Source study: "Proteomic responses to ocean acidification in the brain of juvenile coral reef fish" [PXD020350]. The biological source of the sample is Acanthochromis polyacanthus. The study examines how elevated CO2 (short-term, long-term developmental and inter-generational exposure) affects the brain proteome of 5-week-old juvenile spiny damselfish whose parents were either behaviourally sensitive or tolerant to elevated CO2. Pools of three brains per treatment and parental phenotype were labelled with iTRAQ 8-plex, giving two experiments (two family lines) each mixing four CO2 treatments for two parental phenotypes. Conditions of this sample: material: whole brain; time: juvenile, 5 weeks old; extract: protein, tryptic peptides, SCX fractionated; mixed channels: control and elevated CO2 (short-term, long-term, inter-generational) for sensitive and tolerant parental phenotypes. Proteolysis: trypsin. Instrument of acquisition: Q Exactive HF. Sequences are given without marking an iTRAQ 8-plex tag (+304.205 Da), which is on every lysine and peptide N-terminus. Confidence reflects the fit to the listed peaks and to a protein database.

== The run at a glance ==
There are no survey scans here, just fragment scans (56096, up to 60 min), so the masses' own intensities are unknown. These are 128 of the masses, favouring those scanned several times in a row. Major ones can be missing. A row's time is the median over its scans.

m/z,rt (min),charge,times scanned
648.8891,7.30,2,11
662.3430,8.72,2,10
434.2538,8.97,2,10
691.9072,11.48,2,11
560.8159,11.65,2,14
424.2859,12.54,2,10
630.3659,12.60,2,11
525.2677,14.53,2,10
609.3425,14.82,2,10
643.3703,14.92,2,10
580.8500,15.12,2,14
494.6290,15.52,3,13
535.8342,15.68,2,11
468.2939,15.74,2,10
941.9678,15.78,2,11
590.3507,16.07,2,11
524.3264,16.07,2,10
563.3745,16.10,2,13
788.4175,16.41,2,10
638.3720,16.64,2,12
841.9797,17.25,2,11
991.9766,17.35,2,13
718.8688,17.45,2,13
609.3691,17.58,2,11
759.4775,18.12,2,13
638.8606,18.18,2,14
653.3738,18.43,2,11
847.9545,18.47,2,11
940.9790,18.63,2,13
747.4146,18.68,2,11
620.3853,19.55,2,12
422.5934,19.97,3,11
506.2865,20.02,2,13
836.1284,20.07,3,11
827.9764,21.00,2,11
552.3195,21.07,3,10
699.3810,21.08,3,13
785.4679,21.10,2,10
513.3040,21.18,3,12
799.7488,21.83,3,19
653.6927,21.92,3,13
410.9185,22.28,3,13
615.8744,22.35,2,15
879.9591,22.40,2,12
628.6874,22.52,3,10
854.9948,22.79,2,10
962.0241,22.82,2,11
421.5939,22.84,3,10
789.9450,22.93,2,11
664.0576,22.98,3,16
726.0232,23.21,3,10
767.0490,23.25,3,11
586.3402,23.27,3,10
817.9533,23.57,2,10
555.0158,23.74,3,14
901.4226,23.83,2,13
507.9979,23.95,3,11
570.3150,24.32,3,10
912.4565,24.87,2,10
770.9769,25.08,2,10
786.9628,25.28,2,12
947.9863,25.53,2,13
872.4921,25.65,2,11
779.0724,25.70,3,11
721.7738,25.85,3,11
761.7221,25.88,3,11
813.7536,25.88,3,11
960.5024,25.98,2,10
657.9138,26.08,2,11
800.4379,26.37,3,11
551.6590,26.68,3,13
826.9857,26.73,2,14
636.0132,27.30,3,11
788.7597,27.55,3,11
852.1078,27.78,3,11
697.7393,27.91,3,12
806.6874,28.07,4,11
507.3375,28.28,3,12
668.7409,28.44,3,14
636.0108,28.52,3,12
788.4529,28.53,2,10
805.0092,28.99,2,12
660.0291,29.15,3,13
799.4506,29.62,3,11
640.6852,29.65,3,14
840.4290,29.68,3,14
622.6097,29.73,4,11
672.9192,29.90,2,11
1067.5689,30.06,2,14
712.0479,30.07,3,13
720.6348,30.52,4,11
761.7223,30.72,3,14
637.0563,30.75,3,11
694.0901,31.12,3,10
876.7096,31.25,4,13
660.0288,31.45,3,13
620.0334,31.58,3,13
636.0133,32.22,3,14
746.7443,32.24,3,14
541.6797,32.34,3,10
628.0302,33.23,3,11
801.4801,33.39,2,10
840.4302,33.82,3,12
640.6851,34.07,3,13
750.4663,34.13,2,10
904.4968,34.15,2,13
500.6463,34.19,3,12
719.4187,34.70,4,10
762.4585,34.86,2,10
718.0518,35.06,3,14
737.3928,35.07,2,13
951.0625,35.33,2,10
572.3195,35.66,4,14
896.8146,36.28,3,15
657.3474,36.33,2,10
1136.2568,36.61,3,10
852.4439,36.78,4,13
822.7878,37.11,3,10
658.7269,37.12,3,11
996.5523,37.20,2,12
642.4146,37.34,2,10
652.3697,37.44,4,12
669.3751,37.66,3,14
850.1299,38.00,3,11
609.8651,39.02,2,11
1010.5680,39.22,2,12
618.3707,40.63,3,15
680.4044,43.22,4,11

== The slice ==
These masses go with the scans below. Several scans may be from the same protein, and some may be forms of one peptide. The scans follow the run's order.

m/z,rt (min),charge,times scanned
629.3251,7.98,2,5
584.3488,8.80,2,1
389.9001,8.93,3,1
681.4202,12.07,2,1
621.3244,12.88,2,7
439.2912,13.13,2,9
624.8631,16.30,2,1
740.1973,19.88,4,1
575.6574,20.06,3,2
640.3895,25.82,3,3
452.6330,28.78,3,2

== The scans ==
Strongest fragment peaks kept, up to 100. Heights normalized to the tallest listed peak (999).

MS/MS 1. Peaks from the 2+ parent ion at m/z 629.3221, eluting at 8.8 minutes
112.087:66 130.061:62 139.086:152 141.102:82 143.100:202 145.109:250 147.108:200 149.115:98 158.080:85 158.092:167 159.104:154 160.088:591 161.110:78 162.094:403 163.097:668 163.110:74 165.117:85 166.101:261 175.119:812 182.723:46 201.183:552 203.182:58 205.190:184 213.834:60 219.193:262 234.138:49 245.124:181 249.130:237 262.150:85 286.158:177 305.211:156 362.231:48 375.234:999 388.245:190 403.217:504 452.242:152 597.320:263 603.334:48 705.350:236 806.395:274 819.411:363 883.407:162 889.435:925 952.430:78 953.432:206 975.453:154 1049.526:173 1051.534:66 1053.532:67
Fragment annotation:
y1 175.119
y2 262.150
y3 375.234
y6 705.350
y7 806.395
b1 452.242
b5 883.407
y1-NH3 158.092
y2-NH3 245.124
b3-CH4SO 603.334
b5-CH4SO 819.411
parent-CH4SO 2+ 597.320
Imm-R-NH3 112.087
cleaved tag 305.211
Suggested sequence: M(ox)TNTDLSR (prob. 0.99)

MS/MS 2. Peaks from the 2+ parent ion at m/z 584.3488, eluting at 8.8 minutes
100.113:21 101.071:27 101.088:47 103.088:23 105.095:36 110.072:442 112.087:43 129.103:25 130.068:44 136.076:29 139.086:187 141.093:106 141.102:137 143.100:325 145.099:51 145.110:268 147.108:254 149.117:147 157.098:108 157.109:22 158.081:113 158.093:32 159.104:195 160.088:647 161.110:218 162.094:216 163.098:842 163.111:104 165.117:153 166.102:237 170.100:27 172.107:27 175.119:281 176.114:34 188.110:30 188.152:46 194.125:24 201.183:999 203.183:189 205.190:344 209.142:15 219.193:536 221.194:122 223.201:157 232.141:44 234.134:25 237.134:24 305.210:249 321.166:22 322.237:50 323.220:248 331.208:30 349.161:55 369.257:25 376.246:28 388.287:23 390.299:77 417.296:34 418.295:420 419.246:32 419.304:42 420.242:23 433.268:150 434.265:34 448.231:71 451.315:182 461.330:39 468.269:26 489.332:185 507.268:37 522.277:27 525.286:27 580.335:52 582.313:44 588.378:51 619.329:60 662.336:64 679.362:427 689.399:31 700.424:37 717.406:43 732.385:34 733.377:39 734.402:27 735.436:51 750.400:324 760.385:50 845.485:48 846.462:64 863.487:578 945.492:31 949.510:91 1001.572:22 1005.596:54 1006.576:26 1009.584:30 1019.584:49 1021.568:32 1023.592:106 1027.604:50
Fragment annotation:
y1 175.119
y2 232.141
y3 331.208
y4 468.269
y5 525.286
y6 582.313
y7 679.362
y8 750.400
b1 418.295
b2 489.332
b5 700.424
b6 2+ 419.246
y1-H2O 157.109
y1-NH3 158.093
y7-NH3 662.336
y8-NH3 733.377
a1 390.299
a2 461.330
int. PGGH 349.161
int. PGGHV 448.231
Imm-H 110.072
Imm-R-NH3 112.087
cleaved tag 305.210
Suggested sequence: LAPGGHVGR (prob. 0.99)

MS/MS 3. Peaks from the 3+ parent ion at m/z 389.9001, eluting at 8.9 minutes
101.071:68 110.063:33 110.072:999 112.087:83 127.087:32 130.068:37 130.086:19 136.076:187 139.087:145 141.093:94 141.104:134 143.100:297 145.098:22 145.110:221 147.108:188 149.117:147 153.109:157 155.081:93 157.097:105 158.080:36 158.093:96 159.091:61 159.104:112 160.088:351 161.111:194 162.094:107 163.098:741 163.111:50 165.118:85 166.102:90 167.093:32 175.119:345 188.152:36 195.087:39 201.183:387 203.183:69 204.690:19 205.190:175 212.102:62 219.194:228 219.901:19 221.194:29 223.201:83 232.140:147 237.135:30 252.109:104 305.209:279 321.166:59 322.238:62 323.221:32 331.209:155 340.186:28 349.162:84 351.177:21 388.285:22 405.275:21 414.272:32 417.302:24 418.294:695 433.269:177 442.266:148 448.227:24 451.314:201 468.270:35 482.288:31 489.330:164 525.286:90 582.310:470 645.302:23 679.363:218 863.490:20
Same neutral mass as scan 2, in a different charge state and at about the same time. The peaks in common include that scan's b2, y1, y2, y3, y4, y5, y6 and y7.
Fragment annotation:
y1 175.119
y2 232.140
y3 331.209
y4 468.270
y5 525.286
y6 582.310
y7 679.363
y7 2+ 340.186
b1 418.294
b2 489.330
y1-NH3 158.093
int. PGG 212.102
int. GGH 252.109
int. PGGH 349.162
int. GGHV 351.177
int. PGGHV 448.227
Imm-H 110.072
Imm-R-NH3 112.087
Suggested sequence: LAPGGHVGR (prob. 0.99)

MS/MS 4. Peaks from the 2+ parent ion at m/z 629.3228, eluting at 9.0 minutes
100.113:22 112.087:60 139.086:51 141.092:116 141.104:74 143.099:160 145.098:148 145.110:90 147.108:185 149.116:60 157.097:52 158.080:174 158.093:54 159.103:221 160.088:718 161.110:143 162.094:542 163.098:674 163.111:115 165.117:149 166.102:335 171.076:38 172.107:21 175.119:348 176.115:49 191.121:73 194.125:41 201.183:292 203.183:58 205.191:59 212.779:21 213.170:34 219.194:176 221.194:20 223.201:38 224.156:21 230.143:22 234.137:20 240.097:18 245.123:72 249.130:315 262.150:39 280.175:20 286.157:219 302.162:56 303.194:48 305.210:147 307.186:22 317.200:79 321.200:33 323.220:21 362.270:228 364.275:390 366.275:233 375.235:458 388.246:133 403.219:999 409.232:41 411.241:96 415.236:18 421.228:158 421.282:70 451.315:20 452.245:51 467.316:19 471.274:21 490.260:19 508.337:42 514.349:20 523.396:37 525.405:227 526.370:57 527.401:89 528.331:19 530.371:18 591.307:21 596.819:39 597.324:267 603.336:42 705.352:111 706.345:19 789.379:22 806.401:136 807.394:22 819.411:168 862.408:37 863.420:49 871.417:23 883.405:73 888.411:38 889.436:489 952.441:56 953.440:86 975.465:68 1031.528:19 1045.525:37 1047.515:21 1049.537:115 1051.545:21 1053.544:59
The same precursor as scan 1 and at about the same time. Shared peaks include that scan's b1, b5, y1, y2, y3, y6 and y7.
Fragment annotation:
y1 175.119
y2 262.150
y3 375.235
y4 490.260
y5 591.307
y6 705.352
y7 806.401
b1 452.245
b5 883.405
y1-NH3 158.093
y2-NH3 245.123
y7-NH3 789.379
b3-CH4SO 603.336
b5-CH4SO 819.411
parent-CH4SO 2+ 597.324
Imm-R-NH3 112.087
cleaved tag 305.210
Suggested sequence: M(ox)TNTDLSR (prob. 0.90)

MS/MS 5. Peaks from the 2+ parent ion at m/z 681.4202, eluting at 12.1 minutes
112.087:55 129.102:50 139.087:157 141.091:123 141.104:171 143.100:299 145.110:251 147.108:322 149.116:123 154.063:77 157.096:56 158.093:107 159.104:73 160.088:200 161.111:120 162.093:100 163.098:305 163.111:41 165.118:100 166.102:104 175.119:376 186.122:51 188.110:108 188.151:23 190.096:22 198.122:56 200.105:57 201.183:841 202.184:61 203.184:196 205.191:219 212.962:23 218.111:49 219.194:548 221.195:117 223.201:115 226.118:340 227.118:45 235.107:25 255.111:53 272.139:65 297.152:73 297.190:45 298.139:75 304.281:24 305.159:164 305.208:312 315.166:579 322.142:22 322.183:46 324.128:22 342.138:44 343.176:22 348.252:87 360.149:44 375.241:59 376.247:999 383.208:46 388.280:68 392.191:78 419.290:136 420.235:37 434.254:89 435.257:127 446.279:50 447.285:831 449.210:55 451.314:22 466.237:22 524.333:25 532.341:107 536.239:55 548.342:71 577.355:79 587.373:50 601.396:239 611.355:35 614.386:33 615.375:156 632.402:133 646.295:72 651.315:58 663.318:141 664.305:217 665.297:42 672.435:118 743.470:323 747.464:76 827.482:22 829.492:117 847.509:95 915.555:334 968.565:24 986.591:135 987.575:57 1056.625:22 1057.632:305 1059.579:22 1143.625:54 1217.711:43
Fragment annotation:
y2 218.111
y3 315.166
y4 747.464
y6 915.555
y7 986.591
b1 376.247
b2 447.285
b4 615.375
b5 2+ 524.333
y3-H2O 297.152
y3-NH3 298.139
a1 348.252
a2 419.290
int. PAK 601.396
int. APAK 672.435
Suggested sequence: AAPAKPQA (prob. 0.98)

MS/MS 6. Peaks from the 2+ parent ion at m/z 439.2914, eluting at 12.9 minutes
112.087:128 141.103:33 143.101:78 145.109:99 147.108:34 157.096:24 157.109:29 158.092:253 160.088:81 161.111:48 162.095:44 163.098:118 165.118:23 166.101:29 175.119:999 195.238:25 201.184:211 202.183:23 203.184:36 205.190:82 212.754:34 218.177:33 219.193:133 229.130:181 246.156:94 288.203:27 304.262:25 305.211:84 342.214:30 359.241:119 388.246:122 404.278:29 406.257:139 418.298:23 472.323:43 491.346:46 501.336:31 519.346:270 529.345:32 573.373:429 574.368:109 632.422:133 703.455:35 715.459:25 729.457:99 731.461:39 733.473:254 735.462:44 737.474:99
Fragment annotation: -
Suggested sequence: unassigned

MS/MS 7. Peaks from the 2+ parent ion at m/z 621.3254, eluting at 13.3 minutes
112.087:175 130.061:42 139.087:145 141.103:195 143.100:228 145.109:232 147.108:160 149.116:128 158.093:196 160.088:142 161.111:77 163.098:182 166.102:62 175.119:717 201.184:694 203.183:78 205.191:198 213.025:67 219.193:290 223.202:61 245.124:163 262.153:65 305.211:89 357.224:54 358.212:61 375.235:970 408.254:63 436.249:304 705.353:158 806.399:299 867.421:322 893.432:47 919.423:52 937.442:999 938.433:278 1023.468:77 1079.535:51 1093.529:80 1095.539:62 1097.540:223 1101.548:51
Relative to scan 1, the neutral mass is about 15.99 Da lighter. The peaks in common include that scan's y1, y2, y3, y6 and y7. Shifted by that mass: that scan's b1 to 436.249, b5 to 867.421.
Fragment annotation:
y1 175.119
y2 262.153
y3 375.235
y6 705.353
y7 806.399
b1 436.249
b5 867.421
y1-NH3 158.093
y2-NH3 245.124
y3-H2O 357.224
y3-NH3 358.212
a1 408.254
Imm-R-NH3 112.087
cleaved tag 305.211
Suggested sequence: MTNTDLSR (prob. 0.99)

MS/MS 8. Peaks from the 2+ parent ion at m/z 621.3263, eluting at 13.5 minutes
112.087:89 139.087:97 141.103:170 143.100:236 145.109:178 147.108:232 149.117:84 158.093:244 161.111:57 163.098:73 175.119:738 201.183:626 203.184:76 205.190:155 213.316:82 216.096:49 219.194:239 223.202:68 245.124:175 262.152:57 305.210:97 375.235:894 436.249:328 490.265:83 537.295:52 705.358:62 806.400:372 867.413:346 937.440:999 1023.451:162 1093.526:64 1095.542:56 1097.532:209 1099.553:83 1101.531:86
The same precursor as scan 7 and at about the same time. The peaks in common include scan 7's b1, b5, y1, y2, y3, y6 and y7.
Fragment annotation:
y1 175.119
y2 262.152
y3 375.235
y4 490.265
y6 705.358
y7 806.400
b1 436.249
b2 537.295
b5 867.413
y1-NH3 158.093
y2-NH3 245.124
int. TN 216.096
Imm-R-NH3 112.087
cleaved tag 305.210
Suggested sequence: MTNTDLSR (prob. 0.99)

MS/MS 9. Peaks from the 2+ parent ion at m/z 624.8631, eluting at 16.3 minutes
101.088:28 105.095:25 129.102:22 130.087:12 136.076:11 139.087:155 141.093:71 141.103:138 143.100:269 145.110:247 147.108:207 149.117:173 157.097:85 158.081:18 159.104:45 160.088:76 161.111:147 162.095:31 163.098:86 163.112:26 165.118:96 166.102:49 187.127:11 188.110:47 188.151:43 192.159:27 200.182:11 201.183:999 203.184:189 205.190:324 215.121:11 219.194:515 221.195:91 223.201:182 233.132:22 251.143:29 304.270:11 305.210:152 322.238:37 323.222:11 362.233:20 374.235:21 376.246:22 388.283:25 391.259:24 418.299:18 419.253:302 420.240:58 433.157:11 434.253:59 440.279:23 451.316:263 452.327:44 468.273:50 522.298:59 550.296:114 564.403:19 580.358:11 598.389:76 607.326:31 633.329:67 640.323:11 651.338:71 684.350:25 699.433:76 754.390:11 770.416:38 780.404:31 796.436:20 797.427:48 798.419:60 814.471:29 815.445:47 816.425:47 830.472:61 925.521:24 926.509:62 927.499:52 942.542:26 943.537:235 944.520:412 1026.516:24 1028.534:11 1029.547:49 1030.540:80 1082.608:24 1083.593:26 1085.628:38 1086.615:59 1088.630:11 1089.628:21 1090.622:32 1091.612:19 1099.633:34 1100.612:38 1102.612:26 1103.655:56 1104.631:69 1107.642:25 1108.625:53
Fragment annotation: -
Suggested sequence: none found

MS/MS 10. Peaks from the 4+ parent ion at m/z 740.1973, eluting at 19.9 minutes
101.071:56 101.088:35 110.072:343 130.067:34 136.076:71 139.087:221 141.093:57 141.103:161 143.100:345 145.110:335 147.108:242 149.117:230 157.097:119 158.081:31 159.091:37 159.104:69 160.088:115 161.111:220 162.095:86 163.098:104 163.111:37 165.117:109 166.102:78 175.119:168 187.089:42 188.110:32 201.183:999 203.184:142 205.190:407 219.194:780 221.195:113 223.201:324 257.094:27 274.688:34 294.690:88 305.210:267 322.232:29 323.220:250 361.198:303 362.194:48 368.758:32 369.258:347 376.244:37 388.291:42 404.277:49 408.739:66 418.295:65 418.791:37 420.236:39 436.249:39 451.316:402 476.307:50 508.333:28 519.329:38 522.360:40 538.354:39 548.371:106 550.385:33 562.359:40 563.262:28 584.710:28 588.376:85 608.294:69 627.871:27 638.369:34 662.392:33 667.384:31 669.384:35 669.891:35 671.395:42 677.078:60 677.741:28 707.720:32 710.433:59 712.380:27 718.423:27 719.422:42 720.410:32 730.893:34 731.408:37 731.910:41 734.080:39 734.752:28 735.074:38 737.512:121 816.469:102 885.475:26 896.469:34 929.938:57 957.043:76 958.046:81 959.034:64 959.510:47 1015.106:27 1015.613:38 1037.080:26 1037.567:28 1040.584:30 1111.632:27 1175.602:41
Fragment annotation:
y1 451.316
y2 588.376
y2 2+ 294.690
y3 719.422
y4 816.469
y4 2+ 408.739
b1 737.512
b1 2+ 369.258
b8 3+ 584.710
b10 2+ 1015.106
b10 3+ 677.078
Imm-H 110.072
Imm-Y 136.076
cleaved tag 305.210
b10 2+ isotope 1015.613
Suggested sequence: KPASLKVDYNLPMHK (prob. 0.99)

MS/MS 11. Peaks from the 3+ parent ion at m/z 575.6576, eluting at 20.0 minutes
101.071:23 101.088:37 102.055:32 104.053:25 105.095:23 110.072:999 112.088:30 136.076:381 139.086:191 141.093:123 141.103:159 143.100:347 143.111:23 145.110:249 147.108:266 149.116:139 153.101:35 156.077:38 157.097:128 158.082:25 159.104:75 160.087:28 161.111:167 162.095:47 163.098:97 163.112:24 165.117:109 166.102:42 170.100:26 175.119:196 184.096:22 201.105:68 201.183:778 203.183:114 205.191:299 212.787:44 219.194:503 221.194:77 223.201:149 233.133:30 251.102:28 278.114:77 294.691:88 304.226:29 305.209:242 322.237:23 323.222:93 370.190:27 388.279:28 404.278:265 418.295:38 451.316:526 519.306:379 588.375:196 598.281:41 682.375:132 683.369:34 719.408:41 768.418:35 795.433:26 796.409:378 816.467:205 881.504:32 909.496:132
Against scan 10, this peptide measures about 1232.81 Da lighter. Shared peaks include that scan's y1, y2, y2 2+, y3 and y4.
Fragment annotation:
y1 451.316
y2 588.375
y2 2+ 294.691
y3 719.408
y4 816.467
b1 404.278
b2 519.306
b3 682.375
b4 796.409
b5 909.496
a4 768.418
a5 881.504
int. YN 278.114
Imm-M 104.053
Imm-H 110.072
Imm-Y 136.076
cleaved tag 305.209
Suggested sequence: VDYNLPMHK (prob. 0.99)

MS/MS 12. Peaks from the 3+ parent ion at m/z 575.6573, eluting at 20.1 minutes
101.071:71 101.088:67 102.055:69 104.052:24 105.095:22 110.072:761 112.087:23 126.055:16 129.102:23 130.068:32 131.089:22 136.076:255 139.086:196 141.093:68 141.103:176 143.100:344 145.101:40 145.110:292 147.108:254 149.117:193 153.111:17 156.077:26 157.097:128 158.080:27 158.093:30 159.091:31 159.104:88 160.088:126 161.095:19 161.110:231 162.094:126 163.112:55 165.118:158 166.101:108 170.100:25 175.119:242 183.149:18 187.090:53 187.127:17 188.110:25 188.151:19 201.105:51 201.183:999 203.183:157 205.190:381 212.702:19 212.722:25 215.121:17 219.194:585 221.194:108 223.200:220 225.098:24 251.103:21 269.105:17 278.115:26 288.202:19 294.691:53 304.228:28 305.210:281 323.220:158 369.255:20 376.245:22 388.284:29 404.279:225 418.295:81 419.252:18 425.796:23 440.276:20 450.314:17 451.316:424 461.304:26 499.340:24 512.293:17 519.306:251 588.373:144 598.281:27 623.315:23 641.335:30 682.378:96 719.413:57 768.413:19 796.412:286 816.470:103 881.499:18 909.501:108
Same precursor as scan 11 and at about the same time. The peaks in common include scan 11's b3, b4, b5, y1, y2, y2 2+, y3 and y4.
Fragment annotation:
y1 451.316
y2 588.373
y2 2+ 294.691
y3 719.413
y4 816.470
b1 404.279
b2 519.306
b3 682.378
b4 796.412
b5 909.501
a4 768.413
a5 881.499
Imm-M 104.052
Imm-H 110.072
Imm-Y 136.076
cleaved tag 305.210
Suggested sequence: VDYNLPMHK (prob. 0.99)

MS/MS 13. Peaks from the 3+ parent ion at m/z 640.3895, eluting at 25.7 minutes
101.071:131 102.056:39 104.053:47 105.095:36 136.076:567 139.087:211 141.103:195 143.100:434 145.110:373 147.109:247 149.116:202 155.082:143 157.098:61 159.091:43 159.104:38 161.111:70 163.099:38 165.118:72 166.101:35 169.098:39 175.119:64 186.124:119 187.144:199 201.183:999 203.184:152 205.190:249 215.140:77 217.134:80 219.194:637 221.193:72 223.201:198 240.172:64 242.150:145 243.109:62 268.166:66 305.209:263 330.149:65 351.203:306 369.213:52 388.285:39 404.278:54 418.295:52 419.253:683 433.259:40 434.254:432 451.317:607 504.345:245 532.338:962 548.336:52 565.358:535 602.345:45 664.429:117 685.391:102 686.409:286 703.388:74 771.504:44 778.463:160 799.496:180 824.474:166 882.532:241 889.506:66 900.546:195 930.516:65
Fragment annotation:
y1 451.317
y2 565.358
y3 664.429
y4 778.463
b1 419.253
b2 532.338
b4 686.409
b5 799.496
b6 900.546
y2-NH3 548.336
y5-NH3 889.506
b6-H2O 882.532
a2 504.345
a5 771.504
int. IPG 268.166
int. PGIT 369.213
Imm-Q 101.071
cleaved tag 305.209
Suggested sequence: NIPGITLQNVNK (prob. 0.99)

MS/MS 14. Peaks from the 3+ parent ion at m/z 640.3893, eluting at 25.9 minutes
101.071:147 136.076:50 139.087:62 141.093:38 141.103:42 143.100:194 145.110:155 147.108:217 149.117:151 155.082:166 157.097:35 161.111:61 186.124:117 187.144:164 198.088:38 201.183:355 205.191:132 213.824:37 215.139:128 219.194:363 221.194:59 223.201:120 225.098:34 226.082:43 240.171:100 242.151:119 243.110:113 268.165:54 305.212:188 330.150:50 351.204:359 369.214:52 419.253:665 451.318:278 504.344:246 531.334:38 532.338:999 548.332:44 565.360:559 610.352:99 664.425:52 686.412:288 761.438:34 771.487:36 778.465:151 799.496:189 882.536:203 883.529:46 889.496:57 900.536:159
The same precursor as scan 13 and at about the same time. The peaks in common include that scan's b2, b4, b5, b6, y1, y2, y3 and y4.
Fragment annotation:
y1 451.318
y2 565.360
y3 664.425
y4 778.465
b1 419.253
b2 532.338
b4 686.412
b5 799.496
b6 900.536
y2-NH3 548.332
y4-NH3 761.438
y5-NH3 889.496
b6-H2O 882.536
b6-NH3 883.529
a2 504.344
int. PG 155.082
int. IT-CO 187.144
int. IT 215.139
int. LQ 242.151
int. QN 243.110
int. IPG 268.165
int. PGIT 369.214
int. PGITLQ 610.352
Imm-Q 101.071
cleaved tag 305.212
Suggested sequence: NIPGITLQNVNK (prob. 0.99)

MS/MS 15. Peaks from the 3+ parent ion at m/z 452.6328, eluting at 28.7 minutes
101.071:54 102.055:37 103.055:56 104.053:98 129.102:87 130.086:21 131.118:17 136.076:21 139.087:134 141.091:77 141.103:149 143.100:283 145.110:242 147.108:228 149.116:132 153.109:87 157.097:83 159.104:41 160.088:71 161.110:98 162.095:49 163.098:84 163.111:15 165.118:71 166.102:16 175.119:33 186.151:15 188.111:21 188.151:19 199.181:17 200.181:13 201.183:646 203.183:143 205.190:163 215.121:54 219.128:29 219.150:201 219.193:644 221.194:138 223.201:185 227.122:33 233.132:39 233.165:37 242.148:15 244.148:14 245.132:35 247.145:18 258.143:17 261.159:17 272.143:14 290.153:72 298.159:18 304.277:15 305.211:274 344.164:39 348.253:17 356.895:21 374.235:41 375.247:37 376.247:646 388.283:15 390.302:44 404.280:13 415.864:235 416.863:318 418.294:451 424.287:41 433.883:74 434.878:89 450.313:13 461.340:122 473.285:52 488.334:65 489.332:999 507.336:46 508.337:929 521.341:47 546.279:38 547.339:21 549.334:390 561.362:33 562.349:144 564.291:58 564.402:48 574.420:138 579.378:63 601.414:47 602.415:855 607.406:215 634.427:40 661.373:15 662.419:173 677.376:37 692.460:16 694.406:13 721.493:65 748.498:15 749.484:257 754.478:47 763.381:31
Fragment annotation: -
Suggested sequence: no reliable match

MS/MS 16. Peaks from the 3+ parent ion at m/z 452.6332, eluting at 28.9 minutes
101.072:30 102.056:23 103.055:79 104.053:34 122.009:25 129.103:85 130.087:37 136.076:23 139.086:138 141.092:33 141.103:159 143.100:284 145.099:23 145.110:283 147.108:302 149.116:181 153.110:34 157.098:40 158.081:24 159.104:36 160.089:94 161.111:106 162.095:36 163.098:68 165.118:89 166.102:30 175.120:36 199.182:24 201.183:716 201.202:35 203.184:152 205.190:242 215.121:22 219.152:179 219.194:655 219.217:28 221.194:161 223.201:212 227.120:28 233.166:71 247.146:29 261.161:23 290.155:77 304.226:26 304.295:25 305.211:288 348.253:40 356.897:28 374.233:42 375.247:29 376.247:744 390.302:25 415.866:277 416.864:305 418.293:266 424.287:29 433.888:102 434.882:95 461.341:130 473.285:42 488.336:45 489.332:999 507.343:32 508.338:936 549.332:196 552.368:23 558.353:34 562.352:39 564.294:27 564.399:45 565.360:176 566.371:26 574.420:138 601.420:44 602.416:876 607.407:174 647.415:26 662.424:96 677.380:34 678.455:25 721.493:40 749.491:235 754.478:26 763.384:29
Fragment annotation: -
Suggested sequence: not identified

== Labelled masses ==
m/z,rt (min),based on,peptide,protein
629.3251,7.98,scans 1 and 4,M(ox)TNTDLSR,Ribosomal protein L4 (A0A3Q1FI72)
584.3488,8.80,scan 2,LAPGGHVGR,Ribosomal protein L4 (A0A3Q1FI72)
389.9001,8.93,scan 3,LAPGGHVGR,Ribosomal protein L4 (A0A3Q1FI72)
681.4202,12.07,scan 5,AAPAKPQA,Ribosomal protein L4 (A0A3Q1FI72)
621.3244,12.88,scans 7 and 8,MTNTDLSR,Ribosomal protein L4 (A0A3Q1FI72)
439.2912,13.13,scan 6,not assigned,-
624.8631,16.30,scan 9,not assigned,-
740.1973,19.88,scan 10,KPASLKVDYNLPMHK,Ribosomal protein L4 (A0A3Q1FI72)
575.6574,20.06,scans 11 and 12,VDYNLPMHK,Ribosomal protein L4 (A0A3Q1FI72)
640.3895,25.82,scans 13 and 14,NIPGITLQNVNK,Ribosomal protein L4 (A0A3Q1FI72)
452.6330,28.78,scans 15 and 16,not assigned,-

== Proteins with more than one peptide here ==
- Scans 1, 2, 3, 4, 5, 7, 8, 10, 11, 12, 13 and 14: 6 peptides of Ribosomal protein L4 (A0A3Q1FI72). These scans cover residues 223-234, 240-248, 269-291 and 367-374 of its 374 residues.